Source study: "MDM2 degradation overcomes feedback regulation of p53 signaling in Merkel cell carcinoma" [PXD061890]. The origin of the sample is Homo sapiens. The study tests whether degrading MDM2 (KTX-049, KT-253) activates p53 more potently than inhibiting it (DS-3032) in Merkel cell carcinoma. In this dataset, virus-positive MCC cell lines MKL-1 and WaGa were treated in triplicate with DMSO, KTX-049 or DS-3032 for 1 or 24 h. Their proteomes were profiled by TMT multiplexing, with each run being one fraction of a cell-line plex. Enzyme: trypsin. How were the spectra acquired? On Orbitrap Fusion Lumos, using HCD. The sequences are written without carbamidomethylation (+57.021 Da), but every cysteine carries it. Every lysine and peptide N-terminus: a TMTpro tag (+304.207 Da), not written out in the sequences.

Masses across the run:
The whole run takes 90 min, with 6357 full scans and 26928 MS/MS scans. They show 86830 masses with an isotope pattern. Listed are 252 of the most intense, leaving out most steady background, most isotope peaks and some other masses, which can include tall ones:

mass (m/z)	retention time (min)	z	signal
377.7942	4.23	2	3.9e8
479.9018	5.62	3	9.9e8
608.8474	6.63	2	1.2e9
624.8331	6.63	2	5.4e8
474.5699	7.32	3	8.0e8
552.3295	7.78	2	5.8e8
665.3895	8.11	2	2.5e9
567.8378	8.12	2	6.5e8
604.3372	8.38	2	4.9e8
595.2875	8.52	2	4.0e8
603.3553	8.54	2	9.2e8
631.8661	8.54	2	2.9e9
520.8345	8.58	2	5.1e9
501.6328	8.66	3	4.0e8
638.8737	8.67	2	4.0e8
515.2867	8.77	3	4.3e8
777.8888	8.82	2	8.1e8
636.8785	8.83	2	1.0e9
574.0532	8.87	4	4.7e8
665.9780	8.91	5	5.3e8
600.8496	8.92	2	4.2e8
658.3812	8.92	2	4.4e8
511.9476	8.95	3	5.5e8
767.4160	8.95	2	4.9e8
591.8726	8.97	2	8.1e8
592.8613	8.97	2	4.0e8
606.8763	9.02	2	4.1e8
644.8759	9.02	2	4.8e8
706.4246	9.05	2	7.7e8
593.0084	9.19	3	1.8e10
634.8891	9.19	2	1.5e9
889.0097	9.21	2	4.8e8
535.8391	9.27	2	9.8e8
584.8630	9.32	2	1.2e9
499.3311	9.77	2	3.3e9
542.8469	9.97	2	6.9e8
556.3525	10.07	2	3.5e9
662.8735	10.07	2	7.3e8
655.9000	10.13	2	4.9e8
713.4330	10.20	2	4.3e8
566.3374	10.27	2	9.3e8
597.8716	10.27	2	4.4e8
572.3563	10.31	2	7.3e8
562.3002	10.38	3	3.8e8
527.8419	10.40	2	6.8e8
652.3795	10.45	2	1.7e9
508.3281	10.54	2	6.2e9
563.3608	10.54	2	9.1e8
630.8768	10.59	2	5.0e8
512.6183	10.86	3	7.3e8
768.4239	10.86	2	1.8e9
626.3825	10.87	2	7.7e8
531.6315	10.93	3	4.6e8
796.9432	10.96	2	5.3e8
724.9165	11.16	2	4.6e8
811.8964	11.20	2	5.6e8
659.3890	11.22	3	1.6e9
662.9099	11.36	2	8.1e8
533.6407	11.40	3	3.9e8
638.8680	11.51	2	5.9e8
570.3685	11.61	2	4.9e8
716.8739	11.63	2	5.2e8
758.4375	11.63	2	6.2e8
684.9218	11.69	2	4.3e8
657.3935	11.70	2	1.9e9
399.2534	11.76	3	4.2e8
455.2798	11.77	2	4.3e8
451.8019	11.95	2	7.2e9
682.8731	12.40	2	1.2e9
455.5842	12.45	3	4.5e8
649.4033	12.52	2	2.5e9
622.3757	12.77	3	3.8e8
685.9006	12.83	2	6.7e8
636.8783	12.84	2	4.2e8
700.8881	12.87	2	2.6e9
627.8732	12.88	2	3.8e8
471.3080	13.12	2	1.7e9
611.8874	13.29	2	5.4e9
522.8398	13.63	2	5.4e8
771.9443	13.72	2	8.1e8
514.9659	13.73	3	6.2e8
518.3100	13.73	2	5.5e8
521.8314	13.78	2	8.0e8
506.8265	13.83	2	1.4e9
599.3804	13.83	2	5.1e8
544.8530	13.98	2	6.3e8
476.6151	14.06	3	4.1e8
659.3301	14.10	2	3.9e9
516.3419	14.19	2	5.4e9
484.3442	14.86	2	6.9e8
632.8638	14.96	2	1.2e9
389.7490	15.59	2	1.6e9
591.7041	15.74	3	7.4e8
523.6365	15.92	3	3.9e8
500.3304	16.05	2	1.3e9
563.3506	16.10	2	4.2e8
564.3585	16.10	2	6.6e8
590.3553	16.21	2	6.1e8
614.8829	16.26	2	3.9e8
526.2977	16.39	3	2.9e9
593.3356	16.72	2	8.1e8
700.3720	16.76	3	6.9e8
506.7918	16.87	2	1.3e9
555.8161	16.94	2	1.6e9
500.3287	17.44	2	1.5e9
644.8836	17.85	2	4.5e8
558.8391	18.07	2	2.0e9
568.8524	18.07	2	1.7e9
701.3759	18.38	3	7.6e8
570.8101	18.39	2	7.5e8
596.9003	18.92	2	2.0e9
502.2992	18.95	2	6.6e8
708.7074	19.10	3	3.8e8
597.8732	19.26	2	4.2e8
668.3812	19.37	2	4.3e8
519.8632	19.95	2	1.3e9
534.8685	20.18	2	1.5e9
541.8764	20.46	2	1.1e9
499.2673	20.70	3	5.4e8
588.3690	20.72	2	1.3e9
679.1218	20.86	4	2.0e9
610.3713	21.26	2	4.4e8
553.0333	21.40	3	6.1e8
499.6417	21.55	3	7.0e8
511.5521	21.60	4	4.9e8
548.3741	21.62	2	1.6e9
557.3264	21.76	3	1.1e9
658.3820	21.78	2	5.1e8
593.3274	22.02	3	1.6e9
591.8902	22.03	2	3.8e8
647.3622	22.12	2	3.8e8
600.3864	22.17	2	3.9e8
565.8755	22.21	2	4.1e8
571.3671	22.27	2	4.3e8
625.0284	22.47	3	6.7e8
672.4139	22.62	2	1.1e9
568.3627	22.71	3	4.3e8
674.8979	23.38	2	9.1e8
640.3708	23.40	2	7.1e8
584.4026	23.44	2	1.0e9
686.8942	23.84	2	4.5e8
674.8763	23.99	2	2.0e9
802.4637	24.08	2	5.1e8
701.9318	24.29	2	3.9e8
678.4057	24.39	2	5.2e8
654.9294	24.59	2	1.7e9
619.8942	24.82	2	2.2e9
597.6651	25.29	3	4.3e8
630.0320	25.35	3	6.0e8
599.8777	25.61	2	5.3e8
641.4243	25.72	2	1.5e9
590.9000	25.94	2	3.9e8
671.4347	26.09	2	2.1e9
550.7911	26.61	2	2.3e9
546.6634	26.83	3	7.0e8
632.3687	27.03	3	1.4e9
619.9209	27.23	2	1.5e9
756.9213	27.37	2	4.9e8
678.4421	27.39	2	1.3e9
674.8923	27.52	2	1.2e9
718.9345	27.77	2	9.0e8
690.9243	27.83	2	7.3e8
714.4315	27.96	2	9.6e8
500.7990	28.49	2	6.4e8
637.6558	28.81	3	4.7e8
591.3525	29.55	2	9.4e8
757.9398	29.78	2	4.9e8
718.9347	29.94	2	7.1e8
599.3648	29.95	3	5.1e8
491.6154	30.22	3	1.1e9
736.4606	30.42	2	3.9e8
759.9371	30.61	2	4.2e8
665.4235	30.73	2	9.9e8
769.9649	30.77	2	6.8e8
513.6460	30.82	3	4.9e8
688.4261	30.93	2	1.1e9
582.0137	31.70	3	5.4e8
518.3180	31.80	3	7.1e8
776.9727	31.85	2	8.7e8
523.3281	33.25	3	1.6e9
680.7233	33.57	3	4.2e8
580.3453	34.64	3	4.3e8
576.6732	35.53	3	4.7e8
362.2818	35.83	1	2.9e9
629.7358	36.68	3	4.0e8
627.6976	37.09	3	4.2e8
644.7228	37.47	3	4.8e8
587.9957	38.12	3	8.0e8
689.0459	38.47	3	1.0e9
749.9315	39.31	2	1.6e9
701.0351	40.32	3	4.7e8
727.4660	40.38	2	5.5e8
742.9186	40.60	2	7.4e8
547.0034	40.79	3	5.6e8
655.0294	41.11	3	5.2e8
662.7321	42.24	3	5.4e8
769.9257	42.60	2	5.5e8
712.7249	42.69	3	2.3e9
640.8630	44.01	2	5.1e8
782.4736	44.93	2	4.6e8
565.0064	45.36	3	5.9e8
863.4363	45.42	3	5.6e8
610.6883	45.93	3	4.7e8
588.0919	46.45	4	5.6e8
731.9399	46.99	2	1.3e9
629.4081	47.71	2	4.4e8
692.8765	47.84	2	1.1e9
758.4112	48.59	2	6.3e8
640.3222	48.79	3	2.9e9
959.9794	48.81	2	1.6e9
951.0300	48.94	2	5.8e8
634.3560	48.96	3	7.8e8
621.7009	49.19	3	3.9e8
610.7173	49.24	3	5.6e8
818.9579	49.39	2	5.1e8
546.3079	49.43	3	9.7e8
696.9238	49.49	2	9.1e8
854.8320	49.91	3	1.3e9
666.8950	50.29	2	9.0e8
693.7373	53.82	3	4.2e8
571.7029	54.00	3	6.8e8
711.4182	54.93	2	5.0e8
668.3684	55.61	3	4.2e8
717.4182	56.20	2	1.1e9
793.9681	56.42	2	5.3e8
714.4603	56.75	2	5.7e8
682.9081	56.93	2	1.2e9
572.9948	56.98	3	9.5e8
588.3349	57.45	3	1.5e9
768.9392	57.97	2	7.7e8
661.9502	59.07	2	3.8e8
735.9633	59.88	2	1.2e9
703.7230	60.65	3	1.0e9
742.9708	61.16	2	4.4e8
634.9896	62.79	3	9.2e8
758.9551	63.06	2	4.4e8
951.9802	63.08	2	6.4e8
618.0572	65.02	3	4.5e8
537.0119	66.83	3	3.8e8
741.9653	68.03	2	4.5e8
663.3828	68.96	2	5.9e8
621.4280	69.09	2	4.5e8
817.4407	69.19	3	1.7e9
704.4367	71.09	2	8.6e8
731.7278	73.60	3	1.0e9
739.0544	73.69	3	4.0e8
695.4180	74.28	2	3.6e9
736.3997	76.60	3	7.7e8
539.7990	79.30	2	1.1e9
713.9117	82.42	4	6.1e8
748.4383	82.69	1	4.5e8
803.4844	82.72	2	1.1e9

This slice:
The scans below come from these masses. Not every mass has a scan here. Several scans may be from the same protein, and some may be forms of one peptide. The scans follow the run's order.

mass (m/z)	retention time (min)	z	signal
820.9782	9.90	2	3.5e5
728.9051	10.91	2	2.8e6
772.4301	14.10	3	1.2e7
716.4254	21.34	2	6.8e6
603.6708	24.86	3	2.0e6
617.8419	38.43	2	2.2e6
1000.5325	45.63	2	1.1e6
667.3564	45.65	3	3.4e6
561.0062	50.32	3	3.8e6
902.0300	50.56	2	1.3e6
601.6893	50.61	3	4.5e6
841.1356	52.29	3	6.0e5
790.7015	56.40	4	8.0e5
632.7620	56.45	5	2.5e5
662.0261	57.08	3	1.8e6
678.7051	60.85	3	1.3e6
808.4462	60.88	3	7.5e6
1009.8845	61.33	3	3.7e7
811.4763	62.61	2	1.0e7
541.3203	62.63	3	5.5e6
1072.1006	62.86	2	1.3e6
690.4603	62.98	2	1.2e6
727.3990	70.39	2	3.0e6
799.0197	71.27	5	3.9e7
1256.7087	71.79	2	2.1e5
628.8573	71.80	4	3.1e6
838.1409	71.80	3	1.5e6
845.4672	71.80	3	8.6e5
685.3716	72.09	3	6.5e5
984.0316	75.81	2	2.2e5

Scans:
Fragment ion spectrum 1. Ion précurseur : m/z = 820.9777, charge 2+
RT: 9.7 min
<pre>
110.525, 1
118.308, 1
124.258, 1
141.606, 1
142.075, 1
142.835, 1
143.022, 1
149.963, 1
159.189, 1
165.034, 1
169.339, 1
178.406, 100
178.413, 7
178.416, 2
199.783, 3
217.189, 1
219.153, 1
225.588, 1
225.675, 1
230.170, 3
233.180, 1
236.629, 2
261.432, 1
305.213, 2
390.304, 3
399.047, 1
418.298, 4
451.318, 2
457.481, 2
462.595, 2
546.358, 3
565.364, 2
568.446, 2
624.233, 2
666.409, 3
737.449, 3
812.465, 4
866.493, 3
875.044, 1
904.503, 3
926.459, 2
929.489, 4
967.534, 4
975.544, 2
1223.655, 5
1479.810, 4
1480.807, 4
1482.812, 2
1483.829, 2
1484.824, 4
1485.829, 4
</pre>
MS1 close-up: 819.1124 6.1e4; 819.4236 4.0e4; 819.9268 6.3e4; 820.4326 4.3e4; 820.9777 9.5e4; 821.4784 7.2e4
Peak assignments: 451.318: y1, 565.364: y2, 666.409: y3, 737.449: y4, 866.493: y5, 967.534: y6, 1223.655: y8, 418.298: b1, 546.358: b2, 904.503: b5, 975.544: b6, 390.304: a1, 812.465: precursor-NH3²⁺, 305.213: tag ion
Sequence: IQQTEATNK, 0.99

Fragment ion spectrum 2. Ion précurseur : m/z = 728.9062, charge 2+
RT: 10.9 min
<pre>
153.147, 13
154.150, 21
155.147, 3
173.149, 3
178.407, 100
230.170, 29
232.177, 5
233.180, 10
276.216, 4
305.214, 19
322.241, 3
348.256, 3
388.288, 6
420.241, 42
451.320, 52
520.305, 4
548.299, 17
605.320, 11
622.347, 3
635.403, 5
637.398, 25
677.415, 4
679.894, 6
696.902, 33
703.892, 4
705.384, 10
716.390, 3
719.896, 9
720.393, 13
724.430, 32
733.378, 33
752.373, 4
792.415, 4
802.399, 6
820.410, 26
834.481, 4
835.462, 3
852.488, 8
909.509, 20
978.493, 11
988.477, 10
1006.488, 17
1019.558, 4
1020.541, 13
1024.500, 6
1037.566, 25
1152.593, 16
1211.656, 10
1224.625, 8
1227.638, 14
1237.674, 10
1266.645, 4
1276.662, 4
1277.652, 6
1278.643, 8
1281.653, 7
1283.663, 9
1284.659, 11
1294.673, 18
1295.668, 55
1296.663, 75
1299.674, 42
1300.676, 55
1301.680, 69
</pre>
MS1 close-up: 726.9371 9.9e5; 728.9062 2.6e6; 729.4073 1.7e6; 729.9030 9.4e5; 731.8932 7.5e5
Peak assignments: 451.320: y1, 637.398: y2, 724.430: y3, 852.488: y4, 909.509: y5, 1037.566: y6, 420.241: b1, 548.299: b2, 605.320: b3, 733.378: b4, 820.410: b5, 1006.488: b6, 834.481: y4-H2O, 835.462: y4-NH3, 1019.558: y6-H2O, 1020.541: y6-NH3, 802.399: b5-H2O, 988.477: b6-H2O, 520.305: a2, 705.384: a4, 792.415: a5, 978.493: a6, 719.896: precursor-H2O²⁺, 720.393: precursor-NH3²⁺, 305.214: tag ion
Sequence: DQGQSWK, 0.99

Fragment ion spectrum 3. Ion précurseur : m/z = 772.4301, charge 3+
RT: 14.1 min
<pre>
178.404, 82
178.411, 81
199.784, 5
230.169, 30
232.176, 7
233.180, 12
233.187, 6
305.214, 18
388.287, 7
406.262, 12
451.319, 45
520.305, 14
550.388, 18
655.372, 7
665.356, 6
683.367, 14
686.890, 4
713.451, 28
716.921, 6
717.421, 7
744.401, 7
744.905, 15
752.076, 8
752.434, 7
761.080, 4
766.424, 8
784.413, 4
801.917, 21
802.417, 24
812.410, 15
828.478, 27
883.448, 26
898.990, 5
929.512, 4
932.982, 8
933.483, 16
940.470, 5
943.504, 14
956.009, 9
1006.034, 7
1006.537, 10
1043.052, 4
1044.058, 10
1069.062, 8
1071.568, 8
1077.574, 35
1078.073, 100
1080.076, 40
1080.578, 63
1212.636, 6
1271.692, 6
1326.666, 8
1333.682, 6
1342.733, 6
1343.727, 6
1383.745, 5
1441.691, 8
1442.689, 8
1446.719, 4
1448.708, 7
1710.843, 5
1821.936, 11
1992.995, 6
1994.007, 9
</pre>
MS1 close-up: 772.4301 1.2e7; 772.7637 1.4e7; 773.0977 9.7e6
Peak assignments: 451.319: y1, 550.388: y2, 713.451: y3, 828.478: y4, 943.504: y5, 716.921: y7²⁺, 752.434: y8²⁺, 406.262: b1, 520.305: b2, 683.367: b3, 812.410: b4, 883.448: b5, 940.470: b6, 686.890: b7²⁺, 744.401: b8²⁺, 801.917: b9²⁺, 932.982: b11²⁺, 665.356: b3-H2O, 655.372: a3, 784.413: a4, 766.424: precursor-H2O³⁺, 305.214: tag ion, 717.421: y7²⁺ iso1, 802.417: b9²⁺ iso1, 933.483: b11²⁺ iso1
Sequence: TNYEAGKDDYVK, 0.99

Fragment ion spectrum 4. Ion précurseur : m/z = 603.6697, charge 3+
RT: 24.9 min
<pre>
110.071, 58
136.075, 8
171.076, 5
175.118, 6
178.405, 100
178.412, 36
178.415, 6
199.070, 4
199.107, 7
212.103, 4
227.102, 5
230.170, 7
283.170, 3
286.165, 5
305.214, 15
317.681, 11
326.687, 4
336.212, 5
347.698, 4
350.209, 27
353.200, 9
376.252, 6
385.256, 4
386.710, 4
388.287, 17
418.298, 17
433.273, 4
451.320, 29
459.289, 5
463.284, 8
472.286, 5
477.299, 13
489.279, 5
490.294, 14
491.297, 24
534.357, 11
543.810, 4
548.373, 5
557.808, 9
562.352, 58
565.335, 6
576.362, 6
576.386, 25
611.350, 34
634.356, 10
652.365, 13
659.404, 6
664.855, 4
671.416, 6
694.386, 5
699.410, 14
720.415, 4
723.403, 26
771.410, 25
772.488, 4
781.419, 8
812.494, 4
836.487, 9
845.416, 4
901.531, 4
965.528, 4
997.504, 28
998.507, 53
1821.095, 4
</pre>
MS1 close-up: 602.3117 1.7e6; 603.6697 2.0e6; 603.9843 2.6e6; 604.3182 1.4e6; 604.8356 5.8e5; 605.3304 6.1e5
Peak assignments: 175.118: y1, 771.410: y7, 997.504: y9, 463.284: b2, 562.352: b3, 699.410: b4, 350.209: b4²⁺, 812.494: b5, 664.855: y12-H2O²⁺, 534.357: a3, 671.416: a4, 110.071: H immonium, 305.214: tag ion
Sequence: TGVHLPEPNLNSAR, 0.90

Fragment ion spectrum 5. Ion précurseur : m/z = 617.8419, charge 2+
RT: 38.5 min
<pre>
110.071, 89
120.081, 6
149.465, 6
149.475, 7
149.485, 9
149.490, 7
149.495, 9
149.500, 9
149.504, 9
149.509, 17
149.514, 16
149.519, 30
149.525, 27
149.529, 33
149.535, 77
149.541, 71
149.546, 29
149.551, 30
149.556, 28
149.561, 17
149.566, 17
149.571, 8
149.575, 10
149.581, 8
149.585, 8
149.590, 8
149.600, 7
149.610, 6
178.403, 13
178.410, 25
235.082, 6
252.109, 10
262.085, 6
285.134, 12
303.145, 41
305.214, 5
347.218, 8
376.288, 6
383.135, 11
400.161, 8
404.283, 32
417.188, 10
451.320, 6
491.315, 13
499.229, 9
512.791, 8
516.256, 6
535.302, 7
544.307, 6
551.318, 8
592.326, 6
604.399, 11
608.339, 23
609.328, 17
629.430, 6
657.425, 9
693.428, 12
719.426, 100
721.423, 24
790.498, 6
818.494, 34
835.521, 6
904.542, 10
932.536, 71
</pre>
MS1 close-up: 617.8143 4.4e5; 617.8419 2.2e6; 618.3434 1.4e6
Peak assignments: 303.145: y2, 417.188: y3, 516.256: y4, 404.283: b1, 491.315: b2, 604.399: b3, 719.426: b4, 818.494: b5, 932.536: b6, 535.302: b7²⁺, 285.134: y2-H2O, 400.161: y3-NH3, 499.229: y4-NH3, 376.288: a1, 790.498: a5, 904.542: a6, 609.328: precursor-NH3²⁺, 110.071: H immonium, 120.081: F immonium, 305.214: tag ion
Sequence: VSLDVNHF, 0.99

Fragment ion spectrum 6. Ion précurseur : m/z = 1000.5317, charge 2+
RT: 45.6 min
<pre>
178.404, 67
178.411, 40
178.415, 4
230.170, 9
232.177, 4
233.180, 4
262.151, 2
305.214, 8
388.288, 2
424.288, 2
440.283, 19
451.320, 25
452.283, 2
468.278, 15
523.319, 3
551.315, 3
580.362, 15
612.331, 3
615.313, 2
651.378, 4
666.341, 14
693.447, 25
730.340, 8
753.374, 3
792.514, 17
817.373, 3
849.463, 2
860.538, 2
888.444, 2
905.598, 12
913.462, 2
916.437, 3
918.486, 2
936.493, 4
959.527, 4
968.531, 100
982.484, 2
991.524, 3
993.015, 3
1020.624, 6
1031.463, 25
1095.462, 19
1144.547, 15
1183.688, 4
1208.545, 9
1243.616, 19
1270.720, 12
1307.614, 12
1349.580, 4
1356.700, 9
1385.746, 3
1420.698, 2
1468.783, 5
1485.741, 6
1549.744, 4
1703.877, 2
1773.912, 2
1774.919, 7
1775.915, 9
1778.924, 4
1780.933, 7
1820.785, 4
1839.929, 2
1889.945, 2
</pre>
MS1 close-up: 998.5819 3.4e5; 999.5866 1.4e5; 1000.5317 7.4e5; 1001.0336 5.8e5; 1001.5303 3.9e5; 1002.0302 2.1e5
Peak assignments: 451.320: y1, 580.362: y2, 693.447: y3, 792.514: y4, 905.598: y5, 1020.624: y6, 1183.688: y7, 1270.720: y8, 1385.746: y9, 468.278: b1, 615.313: b2, 730.340: b3, 817.373: b4, 1095.462: b6, 1208.545: b7, 1307.614: b8, 1420.698: b9, 1549.744: b10, 1468.783: y10-CH4SO, 551.315: b2-CH4SO, 666.341: b3-CH4SO, 753.374: b4-CH4SO, 916.437: b5-CH4SO, 1031.463: b6-CH4SO, 1144.547: b7-CH4SO, 1243.616: b8-CH4SO, 1356.700: b9-CH4SO, 1485.741: b10-CH4SO, 440.283: a1, 968.531: precursor-CH4SO²⁺, 991.524: precursor-H2O²⁺, 305.214: tag ion
Sequence: YM(ox)DSYDIVLEK, 0.99

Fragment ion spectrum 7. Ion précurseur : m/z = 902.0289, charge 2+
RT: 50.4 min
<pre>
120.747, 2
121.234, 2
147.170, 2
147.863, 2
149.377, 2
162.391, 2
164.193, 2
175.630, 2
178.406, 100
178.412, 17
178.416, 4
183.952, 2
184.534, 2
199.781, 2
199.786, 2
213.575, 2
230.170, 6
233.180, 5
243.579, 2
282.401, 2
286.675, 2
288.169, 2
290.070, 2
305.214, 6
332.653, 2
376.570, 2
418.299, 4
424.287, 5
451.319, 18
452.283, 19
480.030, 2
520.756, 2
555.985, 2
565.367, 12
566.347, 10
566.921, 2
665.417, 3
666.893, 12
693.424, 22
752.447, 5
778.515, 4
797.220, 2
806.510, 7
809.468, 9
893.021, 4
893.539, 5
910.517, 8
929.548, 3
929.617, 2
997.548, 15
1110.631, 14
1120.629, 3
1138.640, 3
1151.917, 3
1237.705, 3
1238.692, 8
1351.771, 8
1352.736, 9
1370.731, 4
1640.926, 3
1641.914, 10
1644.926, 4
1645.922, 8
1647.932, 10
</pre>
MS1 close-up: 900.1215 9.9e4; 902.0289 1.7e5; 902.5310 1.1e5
Peak assignments: 451.319: y1, 566.347: y2, 665.417: y3, 752.447: y4, 809.468: y5, 910.517: y6, 997.548: y7, 1110.631: y8, 1238.692: y9, 1351.771: y10, 452.283: b1, 565.367: b2, 693.424: b3, 806.510: b4, 893.539: b5, 1138.640: b8, 1237.705: b9, 1352.736: b10, 1120.629: b8-H2O, 424.287: a1, 778.515: a4, 893.021: precursor-H2O²⁺, 305.214: tag ion
Sequence: FLQLSTGSVDK, 0.99

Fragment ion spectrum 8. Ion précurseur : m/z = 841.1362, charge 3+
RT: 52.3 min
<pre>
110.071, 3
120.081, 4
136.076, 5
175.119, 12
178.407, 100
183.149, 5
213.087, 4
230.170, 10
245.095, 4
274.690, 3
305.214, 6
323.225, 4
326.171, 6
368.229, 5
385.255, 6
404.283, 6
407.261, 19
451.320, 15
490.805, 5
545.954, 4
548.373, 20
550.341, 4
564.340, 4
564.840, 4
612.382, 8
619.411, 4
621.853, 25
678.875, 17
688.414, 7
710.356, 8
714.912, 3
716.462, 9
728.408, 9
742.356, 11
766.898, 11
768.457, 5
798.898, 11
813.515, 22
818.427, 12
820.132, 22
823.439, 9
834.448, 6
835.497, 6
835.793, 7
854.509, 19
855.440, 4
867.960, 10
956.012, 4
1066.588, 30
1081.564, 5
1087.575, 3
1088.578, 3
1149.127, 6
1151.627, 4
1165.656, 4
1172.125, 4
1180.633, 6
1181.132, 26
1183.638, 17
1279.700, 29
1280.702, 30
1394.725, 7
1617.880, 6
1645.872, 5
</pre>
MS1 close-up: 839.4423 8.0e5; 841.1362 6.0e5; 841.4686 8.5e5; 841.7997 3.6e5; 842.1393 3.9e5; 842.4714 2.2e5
Peak assignments: 175.119: y1, 385.255: y3, 612.382: y5, 854.509: y7, 1066.588: y9, 1165.656: y10, 1279.700: y11, 1394.725: y12, 490.805: b3²⁺, 564.340: b4²⁺, 621.853: b5²⁺, 678.875: b6²⁺, 728.408: b7²⁺, 834.448: b9²⁺, 368.229: y3-NH3, 326.171: internal-PDL, 120.081: F immonium, 305.214: tag ion, 564.840: b4²⁺ iso1, 1280.702: y11 iso1
Sequence: KENFN(deam)NVPDLELNPIR, 0.98

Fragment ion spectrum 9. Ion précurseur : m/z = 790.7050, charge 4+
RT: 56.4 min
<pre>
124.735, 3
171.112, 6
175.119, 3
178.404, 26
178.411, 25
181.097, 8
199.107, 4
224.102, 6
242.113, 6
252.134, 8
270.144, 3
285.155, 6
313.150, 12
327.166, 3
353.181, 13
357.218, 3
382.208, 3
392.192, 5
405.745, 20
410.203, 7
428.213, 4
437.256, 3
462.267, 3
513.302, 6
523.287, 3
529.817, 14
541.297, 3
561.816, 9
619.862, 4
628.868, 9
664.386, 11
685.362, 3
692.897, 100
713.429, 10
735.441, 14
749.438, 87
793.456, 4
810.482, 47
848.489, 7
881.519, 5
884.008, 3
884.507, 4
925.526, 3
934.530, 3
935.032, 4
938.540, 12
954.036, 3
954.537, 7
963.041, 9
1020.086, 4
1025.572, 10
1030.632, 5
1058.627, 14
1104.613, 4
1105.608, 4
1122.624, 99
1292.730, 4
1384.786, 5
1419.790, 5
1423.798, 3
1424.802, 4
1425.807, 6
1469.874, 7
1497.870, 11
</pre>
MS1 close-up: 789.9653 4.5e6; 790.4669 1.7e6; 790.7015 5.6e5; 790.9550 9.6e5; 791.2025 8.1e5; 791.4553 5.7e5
Peak assignments: 175.119: y1, 713.429: y7, 357.218: y7²⁺, 810.482: y8, 405.745: y8²⁺, 881.519: y9, 938.540: y10, 1025.572: y11, 1122.624: y12, 561.816: y12²⁺, 1292.730: y14, 1058.627: b8, 529.817: b8²⁺, 628.868: b10²⁺, 664.386: b11²⁺, 1384.786: b12, 692.897: b12²⁺, 1497.870: b13, 749.438: b13²⁺, 848.489: b15²⁺, 884.008: b16²⁺, 934.530: b17²⁺, 963.041: b18²⁺, 793.456: y8-NH3, 1104.613: y12-H2O, 1105.608: y12-NH3, 619.862: b10-H2O²⁺, 925.526: b17-H2O²⁺, 954.036: b18-H2O²⁺, 1030.632: a8, 1469.874: a13, 171.112: internal-GL, 181.097: internal-PT-H2O, 199.107: internal-PT, 224.102: internal-PSG-H2O, 242.113: internal-PSG, 252.134: internal-PPG, 270.144: internal-PTA, 313.150: internal-PSGA, 327.166: internal-PTAG, 410.203: internal-PSGAP, 428.213: internal-PASTA, 523.287: internal-PPGVAT, 541.297: internal-PTATGL, 884.507: b16²⁺ iso1, 935.032: b17²⁺ iso1, 954.537: b18-H2O²⁺ iso1
Sequence: RPASTAGLPTAGLPTATGLPSGAPPGVATIR, 0.99

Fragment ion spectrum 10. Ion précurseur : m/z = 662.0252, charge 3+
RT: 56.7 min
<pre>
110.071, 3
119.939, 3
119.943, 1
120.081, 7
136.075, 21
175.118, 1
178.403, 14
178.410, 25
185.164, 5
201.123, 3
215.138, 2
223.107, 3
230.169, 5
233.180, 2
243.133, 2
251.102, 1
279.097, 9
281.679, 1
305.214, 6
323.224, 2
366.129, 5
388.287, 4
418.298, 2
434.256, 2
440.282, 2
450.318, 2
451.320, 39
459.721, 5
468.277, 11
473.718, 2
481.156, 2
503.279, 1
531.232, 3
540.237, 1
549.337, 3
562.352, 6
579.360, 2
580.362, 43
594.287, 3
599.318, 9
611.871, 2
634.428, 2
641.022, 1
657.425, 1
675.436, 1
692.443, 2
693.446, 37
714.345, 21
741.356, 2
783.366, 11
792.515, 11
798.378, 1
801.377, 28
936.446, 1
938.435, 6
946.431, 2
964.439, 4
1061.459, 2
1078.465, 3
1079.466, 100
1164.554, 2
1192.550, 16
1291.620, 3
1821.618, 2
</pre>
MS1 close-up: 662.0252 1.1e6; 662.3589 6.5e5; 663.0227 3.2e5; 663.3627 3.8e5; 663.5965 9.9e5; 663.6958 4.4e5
Compared with scan 6, this peptide measures about 16.00 Da lighter. The peaks in common include that scan's b1, y1, y2, y3 and y4. Shifted by that mass: scan 6's b2 to 599.318, b3 to 714.345, b4 to 801.377, b6 to 1079.466, b7 to 1192.550.
Peak assignments: 451.320: y1, 580.362: y2, 693.446: y3, 792.515: y4, 468.277: b1, 599.318: b2, 714.345: b3, 801.377: b4, 964.439: b5, 1079.466: b6, 1192.550: b7, 1291.620: b8, 562.352: y2-H2O, 281.679: y2-H2O²⁺, 675.436: y3-H2O, 783.366: b4-H2O, 946.431: b5-H2O, 1061.459: b6-H2O, 440.282: a1, 936.446: a5, 1164.554: a7, 215.138: internal-LE-CO, 223.107: internal-SY-CO, 243.133: internal-LE, 251.102: internal-SY, 279.097: internal-YD, 366.129: internal-DSY, 481.156: internal-DSYD, 136.075: Y immonium, 305.214: tag ion
Sequence: YMDSYDIVLEK, 0.99

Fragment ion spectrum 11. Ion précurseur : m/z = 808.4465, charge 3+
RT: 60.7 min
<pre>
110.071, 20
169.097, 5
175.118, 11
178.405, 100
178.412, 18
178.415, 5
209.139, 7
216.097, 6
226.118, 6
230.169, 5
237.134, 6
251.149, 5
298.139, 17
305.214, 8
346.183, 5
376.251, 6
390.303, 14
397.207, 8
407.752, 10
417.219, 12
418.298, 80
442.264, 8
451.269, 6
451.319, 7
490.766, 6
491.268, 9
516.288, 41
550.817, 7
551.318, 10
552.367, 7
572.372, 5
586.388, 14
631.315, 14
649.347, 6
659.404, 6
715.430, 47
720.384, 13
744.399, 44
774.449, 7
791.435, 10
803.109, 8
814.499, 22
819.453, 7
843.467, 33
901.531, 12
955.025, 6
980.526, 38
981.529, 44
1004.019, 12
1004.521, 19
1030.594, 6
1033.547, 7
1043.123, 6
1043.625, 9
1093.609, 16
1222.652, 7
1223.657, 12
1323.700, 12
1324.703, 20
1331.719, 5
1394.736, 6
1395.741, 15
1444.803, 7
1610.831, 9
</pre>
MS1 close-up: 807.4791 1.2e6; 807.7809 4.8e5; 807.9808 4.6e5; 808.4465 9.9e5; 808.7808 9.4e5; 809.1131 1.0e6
Peak assignments: 175.118: y1, 346.183: y3, 417.219: y4, 516.288: y5, 631.315: y6, 744.399: y7, 843.467: y8, 980.526: y9, 490.766: y9²⁺, 1093.609: y10, 1222.652: y11, 1323.700: y12, 1394.736: y13, 418.298: b1, 586.388: b3, 715.430: b4, 814.499: b5, 901.531: b6, 390.303: a1, 169.097: internal-PA, 209.139: internal-HV-CO, 216.097: internal-SQ, 237.134: internal-HV, 251.149: internal-LH, 298.139: internal-PAE, 397.207: internal-PAEV, 110.071: H immonium, 305.214: tag ion, 981.529: y9 iso1
Sequence: IPAEVSQATELHVLDVAGNR, 0.99

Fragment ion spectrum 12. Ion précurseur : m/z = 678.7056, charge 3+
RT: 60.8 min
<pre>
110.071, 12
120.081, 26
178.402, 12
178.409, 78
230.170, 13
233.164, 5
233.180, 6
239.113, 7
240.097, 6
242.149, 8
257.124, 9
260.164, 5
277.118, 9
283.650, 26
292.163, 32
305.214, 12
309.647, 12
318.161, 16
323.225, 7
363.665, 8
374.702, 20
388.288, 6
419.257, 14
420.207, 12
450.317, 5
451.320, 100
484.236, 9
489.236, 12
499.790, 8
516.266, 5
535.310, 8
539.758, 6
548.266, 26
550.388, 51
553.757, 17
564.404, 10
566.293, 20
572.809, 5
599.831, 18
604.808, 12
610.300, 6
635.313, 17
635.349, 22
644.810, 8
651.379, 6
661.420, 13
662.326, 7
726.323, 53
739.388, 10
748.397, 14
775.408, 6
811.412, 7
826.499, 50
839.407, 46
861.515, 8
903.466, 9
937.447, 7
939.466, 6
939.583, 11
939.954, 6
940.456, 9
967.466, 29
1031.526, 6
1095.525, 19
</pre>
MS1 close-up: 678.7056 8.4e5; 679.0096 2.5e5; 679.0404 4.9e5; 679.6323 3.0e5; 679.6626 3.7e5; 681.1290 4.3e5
Peak assignments: 451.320: y1, 550.388: y2, 826.499: y4, 939.583: y5, 419.257: b1, 566.293: b2, 726.323: b3, 839.407: b4, 967.466: b5, 1095.525: b6, 661.420: y3-H2O, 662.326: b3-CH4SO, 775.408: b4-CH4SO, 903.466: b5-CH4SO, 1031.526: b6-CH4SO, 811.412: a4, 939.466: a5, 242.149: internal-LQ, 257.124: internal-QQ, 277.118: internal-FE, 120.081: F immonium, 305.214: tag ion
Sequence: NM(ox)CLQQLFEVK, 0.99

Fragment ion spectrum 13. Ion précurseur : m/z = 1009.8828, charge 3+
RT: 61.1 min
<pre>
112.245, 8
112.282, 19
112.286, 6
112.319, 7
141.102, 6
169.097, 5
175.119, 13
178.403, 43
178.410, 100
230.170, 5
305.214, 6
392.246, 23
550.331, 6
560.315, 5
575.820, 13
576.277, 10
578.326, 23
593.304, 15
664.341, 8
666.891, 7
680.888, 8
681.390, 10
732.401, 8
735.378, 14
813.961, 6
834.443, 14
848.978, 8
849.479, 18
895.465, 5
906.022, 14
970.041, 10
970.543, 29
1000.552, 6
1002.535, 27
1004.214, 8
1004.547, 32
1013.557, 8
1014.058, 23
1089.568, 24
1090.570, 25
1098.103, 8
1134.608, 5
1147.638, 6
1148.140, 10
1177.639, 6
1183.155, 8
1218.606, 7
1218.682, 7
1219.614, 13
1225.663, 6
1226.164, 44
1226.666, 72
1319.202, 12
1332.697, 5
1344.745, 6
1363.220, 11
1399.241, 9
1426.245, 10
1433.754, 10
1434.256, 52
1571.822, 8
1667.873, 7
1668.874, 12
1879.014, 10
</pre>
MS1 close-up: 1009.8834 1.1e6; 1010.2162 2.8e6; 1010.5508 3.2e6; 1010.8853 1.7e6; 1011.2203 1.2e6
Peak assignments: 175.119: y1, 593.304: y5, 664.341: y6, 735.378: y7, 834.443: y8, 1002.535: y10, 1089.568: y11, 1218.606: y12, 1667.873: y17, 1225.663: y24²⁺, 392.246: b1, 578.326: b2, 732.401: b4, 895.465: b5, 575.820: b7²⁺, 680.888: b9²⁺, 848.978: b13²⁺, 970.041: b15²⁺, 1013.557: b16²⁺, 576.277: y5-NH3, 560.315: b2-H2O, 1004.547: b16-H2O²⁺, 550.331: a2, 1004.214: precursor-NH3³⁺, 305.214: tag ion, 681.390: b9²⁺ iso1, 1090.570: y11 iso1, 1668.874: y17 iso1
Sequence: SWPGYVRPLPPAAIESPAVAAPAYSR, 0.99

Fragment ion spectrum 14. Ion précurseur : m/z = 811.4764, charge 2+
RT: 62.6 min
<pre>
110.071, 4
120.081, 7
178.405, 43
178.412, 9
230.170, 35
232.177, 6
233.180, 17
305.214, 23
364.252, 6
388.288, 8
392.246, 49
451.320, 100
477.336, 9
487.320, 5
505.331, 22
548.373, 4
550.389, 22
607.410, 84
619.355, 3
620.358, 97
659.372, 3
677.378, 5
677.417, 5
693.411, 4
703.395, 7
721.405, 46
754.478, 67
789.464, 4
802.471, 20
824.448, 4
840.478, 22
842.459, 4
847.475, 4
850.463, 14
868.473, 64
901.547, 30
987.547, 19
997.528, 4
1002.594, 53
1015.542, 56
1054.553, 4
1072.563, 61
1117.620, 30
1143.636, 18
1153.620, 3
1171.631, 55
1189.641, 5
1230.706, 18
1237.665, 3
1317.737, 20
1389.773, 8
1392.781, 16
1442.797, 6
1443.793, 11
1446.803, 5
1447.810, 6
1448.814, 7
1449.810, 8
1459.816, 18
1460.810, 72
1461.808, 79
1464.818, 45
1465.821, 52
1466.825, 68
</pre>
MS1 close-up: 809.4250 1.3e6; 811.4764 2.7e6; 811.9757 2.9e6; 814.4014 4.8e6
Peak assignments: 451.320: y1, 550.389: y2, 607.410: y3, 754.478: y4, 901.547: y5, 1002.594: y6, 1117.620: y7, 1230.706: y8, 392.246: b1, 505.331: b2, 620.358: b3, 721.405: b4, 868.473: b5, 1015.542: b6, 1072.563: b7, 1171.631: b8, 487.320: b2-H2O, 703.395: b4-H2O, 850.463: b5-H2O, 997.528: b6-H2O, 1054.553: b7-H2O, 1153.620: b8-H2O, 364.252: a1, 477.336: a2, 693.411: a4, 840.478: a5, 987.547: a6, 1143.636: a8, 802.471: precursor-H2O²⁺, 120.081: F immonium, 305.214: tag ion
Sequence: SIDTFFGVK, 0.99

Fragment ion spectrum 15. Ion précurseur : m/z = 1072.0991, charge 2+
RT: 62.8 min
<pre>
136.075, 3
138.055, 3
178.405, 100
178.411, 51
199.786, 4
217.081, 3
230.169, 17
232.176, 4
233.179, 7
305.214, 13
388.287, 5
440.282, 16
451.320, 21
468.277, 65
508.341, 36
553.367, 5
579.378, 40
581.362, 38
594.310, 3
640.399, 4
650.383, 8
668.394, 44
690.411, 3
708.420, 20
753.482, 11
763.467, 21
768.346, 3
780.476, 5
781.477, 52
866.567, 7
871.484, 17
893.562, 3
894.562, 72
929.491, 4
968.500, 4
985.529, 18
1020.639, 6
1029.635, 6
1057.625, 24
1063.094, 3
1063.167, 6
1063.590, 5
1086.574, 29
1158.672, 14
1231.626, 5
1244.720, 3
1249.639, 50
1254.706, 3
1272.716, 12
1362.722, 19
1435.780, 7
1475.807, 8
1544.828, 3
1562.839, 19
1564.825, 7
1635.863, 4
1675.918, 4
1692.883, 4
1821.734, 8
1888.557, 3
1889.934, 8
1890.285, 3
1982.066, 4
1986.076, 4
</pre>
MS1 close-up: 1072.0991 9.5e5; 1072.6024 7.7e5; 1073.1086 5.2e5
Peak assignments: 451.320: y1, 508.341: y2, 579.378: y3, 708.420: y4, 871.484: y5, 985.529: y6, 1086.574: y7, 1249.639: y8, 1362.722: y9, 1475.807: y10, 1562.839: y11, 1675.918: y12, 468.277: b1, 581.362: b2, 668.394: b3, 781.477: b4, 894.562: b5, 1057.625: b6, 1158.672: b7, 1272.716: b8, 1435.780: b9, 1564.825: b10, 1635.863: b11, 1692.883: b12, 690.411: y4-H2O, 968.500: y6-NH3, 1231.626: y8-H2O, 1544.828: y11-H2O, 650.383: b3-H2O, 763.467: b4-H2O, 1254.706: b8-H2O, 440.282: a1, 553.367: a2, 640.399: a3, 753.482: a4, 866.567: a5, 1029.635: a6, 1244.720: a8, 1063.094: precursor-H2O²⁺, 1063.590: precursor-NH3²⁺, 136.075: Y immonium, 305.214: tag ion
Sequence: YISLIYTNYEAGK, 0.99

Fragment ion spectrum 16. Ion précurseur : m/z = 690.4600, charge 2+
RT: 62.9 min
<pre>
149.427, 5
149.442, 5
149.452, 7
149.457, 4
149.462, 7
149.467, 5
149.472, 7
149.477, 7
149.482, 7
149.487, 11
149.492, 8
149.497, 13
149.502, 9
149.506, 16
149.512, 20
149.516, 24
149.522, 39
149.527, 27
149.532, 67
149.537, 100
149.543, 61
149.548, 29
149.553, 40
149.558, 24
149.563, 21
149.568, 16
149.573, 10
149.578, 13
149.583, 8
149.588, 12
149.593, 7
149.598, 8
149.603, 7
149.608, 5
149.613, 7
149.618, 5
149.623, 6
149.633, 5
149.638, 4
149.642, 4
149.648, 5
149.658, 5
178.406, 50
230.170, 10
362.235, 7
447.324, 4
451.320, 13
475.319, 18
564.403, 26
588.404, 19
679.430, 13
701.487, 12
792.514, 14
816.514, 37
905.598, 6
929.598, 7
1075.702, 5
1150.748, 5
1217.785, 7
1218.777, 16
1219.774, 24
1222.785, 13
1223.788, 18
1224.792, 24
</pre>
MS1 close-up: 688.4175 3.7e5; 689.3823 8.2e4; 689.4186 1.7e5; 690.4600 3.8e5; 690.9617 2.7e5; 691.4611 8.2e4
Peak assignments: 451.320: y1, 564.403: y2, 679.430: y3, 792.514: y4, 905.598: y5, 362.235: b1, 475.319: b2, 588.404: b3, 701.487: b4, 816.514: b5, 929.598: b6, 447.324: a2
Sequence: GLLLDLK, 0.55; GLILDLK, 0.20; GLILDIK, 0.20
These differ only by I and L, which have the same mass.

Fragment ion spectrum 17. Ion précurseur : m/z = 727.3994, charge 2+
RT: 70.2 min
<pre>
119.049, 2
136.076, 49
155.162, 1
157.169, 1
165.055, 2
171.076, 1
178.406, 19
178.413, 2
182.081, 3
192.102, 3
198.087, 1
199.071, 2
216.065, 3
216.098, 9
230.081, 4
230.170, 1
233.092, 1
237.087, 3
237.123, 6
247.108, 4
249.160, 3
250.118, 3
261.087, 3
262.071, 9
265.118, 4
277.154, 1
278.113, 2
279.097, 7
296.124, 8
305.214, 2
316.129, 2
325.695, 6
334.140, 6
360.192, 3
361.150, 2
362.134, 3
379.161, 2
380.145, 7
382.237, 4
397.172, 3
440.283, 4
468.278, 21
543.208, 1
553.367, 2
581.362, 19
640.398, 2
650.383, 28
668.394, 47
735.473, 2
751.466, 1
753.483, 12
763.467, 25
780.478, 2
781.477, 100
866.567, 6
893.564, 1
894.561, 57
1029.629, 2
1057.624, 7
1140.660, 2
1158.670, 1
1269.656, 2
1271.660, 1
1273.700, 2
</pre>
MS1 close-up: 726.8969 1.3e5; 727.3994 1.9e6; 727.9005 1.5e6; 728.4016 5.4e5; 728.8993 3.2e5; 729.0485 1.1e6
Against scan 15, this peptide measures about 689.40 Da lighter. Shared peaks include scan 15's b1, b2, b3, b4, b5, b6 and b7. Moved by the same mass: that scan's y5 to 182.081 (y1 here), y6 to 296.124 (y2 here), y7 to 397.172 (y3 here).
Peak assignments: 182.081: y1, 296.124: y2, 397.172: y3, 468.278: b1, 581.362: b2, 668.394: b3, 781.477: b4, 894.561: b5, 1057.624: b6, 1158.670: b7, 278.113: y2-H2O, 279.097: y2-NH3, 379.161: y3-H2O, 380.145: y3-NH3, 543.208: y4-NH3, 650.383: b3-H2O, 763.467: b4-H2O, 1140.660: b7-H2O, 440.283: a1, 553.367: a2, 640.398: a3, 753.483: a4, 866.567: a5, 1029.629: a6, 198.087: internal-TN-H2O, 216.098: internal-TN, 237.123: internal-YT-CO, 247.108: internal-YT-H2O, 249.160: internal-IY-CO, 265.118: internal-YT, 277.154: internal-IY, 136.076: Y immonium, 305.214: tag ion
Sequence: YISLIYTNY, 0.99

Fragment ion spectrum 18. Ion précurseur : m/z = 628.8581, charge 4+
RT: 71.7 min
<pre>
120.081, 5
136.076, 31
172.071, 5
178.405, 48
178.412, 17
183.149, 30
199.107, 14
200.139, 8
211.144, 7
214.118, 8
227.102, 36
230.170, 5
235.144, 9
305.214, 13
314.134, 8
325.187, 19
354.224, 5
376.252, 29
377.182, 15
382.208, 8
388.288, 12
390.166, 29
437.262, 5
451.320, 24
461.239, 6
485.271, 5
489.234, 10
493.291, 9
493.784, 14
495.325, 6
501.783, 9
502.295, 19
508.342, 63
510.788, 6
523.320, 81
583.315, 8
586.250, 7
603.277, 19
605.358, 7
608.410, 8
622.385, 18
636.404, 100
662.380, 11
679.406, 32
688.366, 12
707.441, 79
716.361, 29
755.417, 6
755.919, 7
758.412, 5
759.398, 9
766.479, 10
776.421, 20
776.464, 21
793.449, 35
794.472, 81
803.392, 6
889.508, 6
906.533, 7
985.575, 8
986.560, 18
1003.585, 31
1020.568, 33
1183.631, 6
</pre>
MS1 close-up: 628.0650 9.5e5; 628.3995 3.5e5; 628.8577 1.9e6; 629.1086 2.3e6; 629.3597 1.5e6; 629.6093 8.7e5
Peak assignments: 451.320: y1, 508.342: y2, 622.385: y3, 679.406: y4, 793.449: y5, 906.533: y6, 1003.585: y7, 502.295: y7²⁺, 376.252: b1, 523.320: b2, 636.404: b3, 707.441: b4, 794.472: b5, 1020.568: b7, 1183.631: b8, 605.358: y3-NH3, 662.380: y4-NH3, 776.421: y5-NH3, 889.508: y6-NH3, 986.560: y7-NH3, 493.784: y7-NH3²⁺, 776.464: b5-H2O, 495.325: a2, 608.410: a3, 766.479: a5, 172.071: internal-NG, 183.149: internal-LP-CO, 199.107: internal-PE-CO, 211.144: internal-LP, 214.118: internal-VN, 227.102: internal-PE, 314.134: internal-SPE, 325.187: internal-NLP, 377.182: internal-YVN, 382.208: internal-PING, 390.166: internal-PEY, 489.234: internal-PEYV, 603.277: internal-PEYVN, 716.361: internal-PEYVNL, 120.081: F immonium, 136.076: Y immonium, 305.214: tag ion
Sequence: AFLASPEYVNLPINGNGK, 0.99

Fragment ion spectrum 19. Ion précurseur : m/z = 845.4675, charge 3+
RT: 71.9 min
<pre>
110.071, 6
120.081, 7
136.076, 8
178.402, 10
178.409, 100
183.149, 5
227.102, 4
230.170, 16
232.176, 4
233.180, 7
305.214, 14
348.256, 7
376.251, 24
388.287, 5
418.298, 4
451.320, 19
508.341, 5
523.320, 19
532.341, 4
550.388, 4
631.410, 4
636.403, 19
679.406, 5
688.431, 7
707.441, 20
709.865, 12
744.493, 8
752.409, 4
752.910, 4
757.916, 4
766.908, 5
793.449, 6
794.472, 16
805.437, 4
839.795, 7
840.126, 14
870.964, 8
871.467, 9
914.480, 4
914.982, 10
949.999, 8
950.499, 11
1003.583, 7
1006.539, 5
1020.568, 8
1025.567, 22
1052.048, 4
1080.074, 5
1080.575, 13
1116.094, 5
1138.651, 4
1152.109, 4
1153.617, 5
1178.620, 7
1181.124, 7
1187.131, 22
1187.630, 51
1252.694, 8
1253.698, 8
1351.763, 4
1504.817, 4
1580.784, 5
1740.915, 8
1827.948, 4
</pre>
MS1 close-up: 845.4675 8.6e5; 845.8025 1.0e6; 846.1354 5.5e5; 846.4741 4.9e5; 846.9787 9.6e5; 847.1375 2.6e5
Peak assignments: none made
Sequence: unknown

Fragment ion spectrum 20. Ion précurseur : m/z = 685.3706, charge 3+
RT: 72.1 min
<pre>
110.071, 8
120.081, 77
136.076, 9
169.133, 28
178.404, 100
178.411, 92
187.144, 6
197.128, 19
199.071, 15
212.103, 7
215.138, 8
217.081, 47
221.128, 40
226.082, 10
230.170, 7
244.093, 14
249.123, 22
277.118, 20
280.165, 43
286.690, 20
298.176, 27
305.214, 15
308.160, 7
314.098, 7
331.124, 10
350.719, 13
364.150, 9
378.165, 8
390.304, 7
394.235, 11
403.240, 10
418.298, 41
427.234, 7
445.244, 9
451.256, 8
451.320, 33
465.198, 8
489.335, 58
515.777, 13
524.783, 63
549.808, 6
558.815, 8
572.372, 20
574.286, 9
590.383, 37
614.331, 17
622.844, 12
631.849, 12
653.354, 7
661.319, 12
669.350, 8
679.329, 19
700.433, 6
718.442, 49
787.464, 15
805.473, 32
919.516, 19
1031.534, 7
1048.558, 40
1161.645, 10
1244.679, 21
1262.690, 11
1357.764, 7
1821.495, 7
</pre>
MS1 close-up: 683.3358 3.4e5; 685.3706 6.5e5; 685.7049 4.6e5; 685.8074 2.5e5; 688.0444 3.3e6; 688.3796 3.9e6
Peak assignments: 679.329: y6, 418.298: b1, 489.335: b2, 590.383: b3, 718.442: b4, 805.473: b5, 919.516: b6, 1048.558: b7, 1161.645: b8, 1262.690: b9, 217.081: y2-H2O, 364.150: y3-H2O, 465.198: y4-H2O, 661.319: y6-H2O, 572.372: b3-H2O, 700.433: b4-H2O, 787.464: b5-H2O, 1031.534: b7-NH3, 1244.679: b9-H2O, 1357.764: b10-H2O, 390.304: a1, 169.133: internal-PV-CO, 187.144: internal-IT-CO, 197.128: internal-PV, 215.138: internal-IT, 221.128: internal-TF-CO, 226.082: internal-NE-H2O, 244.093: internal-NE, 249.123: internal-TF, 277.118: internal-FE, 280.165: internal-PVT-H2O, 298.176: internal-PVT, 331.124: internal-SNE, 378.165: internal-TFE, 445.244: internal-PVTF, 574.286: internal-PVTFE, 120.081: F immonium, 305.214: tag ion
Sequence: LATQSNEITIPVTFES, 0.99

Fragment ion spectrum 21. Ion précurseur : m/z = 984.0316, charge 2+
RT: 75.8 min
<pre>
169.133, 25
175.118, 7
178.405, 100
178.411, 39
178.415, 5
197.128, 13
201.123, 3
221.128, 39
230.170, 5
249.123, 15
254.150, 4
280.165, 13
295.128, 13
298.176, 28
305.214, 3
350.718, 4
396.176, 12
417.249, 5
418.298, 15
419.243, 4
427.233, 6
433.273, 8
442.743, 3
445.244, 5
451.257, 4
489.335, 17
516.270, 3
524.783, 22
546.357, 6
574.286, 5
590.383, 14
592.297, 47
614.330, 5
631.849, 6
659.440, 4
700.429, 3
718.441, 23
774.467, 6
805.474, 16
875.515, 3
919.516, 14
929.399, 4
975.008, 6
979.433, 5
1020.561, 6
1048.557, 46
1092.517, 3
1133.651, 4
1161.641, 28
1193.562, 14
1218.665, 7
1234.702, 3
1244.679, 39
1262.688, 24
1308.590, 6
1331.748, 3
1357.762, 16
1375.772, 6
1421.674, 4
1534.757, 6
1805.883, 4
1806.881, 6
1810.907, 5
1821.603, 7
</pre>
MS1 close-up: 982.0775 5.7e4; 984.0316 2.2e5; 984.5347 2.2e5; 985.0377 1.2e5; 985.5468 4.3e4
Compared with scan 20, the neutral mass is about 87.04 Da lighter. The peaks in common include that scan's b2, b3, b4, b5, b6, b7, b8 and b9. Moved by the same mass: scan 20's y6 to 592.297 (y5 here).
Peak assignments: 295.128: y2, 396.176: y3, 592.297: y5, 418.298: b1, 489.335: b2, 590.383: b3, 718.441: b4, 805.474: b5, 919.516: b6, 1048.557: b7, 1161.641: b8, 1262.688: b9, 1375.772: b10, 574.286: y5-H2O, 700.429: b4-H2O, 1244.679: b9-H2O, 1357.762: b10-H2O, 1020.561: a7, 1133.651: a8, 1234.702: a9, 169.133: internal-PV-CO, 197.128: internal-PV, 201.123: internal-VT, 221.128: internal-TF-CO, 249.123: internal-TF, 280.165: internal-PVT-H2O, 298.176: internal-PVT, 445.244: internal-PVTF, 305.214: tag ion
Sequence: LATQSNEITIPVTFE, 0.90

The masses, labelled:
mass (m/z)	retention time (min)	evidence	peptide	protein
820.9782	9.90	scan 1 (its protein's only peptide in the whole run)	IQQTEATNK	PDE4DIP (rests on one peptide)
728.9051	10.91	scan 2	DQGQSWK	GSTP1
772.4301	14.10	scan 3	TNYEAGKDDYVK	GSTP1
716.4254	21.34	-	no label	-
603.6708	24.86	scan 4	TGVHLPEPNLNSAR	ZNF106
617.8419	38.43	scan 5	VSLDVNHF	HSPB1
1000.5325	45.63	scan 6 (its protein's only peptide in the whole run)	YM(ox)DSYDIVLEK	NT5C3B (rests on one peptide)
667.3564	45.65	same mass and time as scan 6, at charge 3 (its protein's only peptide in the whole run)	YM(ox)DSYDIVLEK	NT5C3B (rests on one peptide)
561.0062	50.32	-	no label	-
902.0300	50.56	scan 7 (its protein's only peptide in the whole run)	FLQLSTGSVDK	CNOT4 (rests on one peptide)
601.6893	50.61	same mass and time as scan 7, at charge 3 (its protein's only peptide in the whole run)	FLQLSTGSVDK	CNOT4 (rests on one peptide)
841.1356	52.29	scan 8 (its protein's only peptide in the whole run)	KENFN(deam)NVPDLELNPIR	TESC (rests on one peptide)
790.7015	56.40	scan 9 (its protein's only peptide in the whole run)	RPASTAGLPTAGLPTATGLPSGAPPGVATIR	MTSS2 (rests on one peptide)
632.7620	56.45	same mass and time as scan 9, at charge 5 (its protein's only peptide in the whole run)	RPASTAGLPTAGLPTATGLPSGAPPGVATIR	MTSS2 (rests on one peptide)
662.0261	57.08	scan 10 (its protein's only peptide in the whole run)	YMDSYDIVLEK	NT5C3B (rests on one peptide)
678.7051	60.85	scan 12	NM(ox)CLQQLFEVK	RNASEH2B
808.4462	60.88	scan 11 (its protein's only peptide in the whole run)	IPAEVSQATELHVLDVAGNR	LRRC1 (rests on one peptide)
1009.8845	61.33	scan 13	SWPGYVRPLPPAAIESPAVAAPAYSR	HSPB1
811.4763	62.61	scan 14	SIDTFFGVK	RNASEH2B
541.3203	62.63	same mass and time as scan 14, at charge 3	SIDTFFGVK	RNASEH2B
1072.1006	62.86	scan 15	YISLIYTNYEAGK	GSTP1
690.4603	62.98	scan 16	GLLLDLK (I or L uncertain)	ZNF106 (or a close relative)
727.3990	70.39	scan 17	YISLIYTNY	GSTP1
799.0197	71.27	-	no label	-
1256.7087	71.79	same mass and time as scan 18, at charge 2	AFLASPEYVNLPINGNGK	GSTP1
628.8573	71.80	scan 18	AFLASPEYVNLPINGNGK	GSTP1
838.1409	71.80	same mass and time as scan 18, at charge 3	AFLASPEYVNLPINGNGK	GSTP1
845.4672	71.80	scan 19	no label	-
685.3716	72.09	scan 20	LATQSNEITIPVTFES	HSPB1
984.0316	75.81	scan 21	LATQSNEITIPVTFE	HSPB1

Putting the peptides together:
- Scans 2, 3, 15, 17 and 18: 5 peptides of Glutathione S-transferase P (GSTP1, P09211). These scans cover residues 24-30, 104-121 and 192-209 of its 210 residues.
- Scans 4 and 16: 2 peptides of Zinc finger protein 106 (ZNF106, Q9H2Y7). These scans cover residues 665-671 and 742-755 of its 1883 residues. 1 of the peptides could also come from a close relative.
- Scans 5, 13, 20 and 21: 4 peptides of Heat shock protein beta-1 (HSPB1, P04792). These scans cover residues 50-75, 97-104 and 172-187 of its 205 residues.
- Scans 12 and 14: 2 peptides of Ribonuclease H2 subunit B (RNASEH2B, Q5TBB1). These scans cover residues 54-64 and 296-304 of its 312 residues.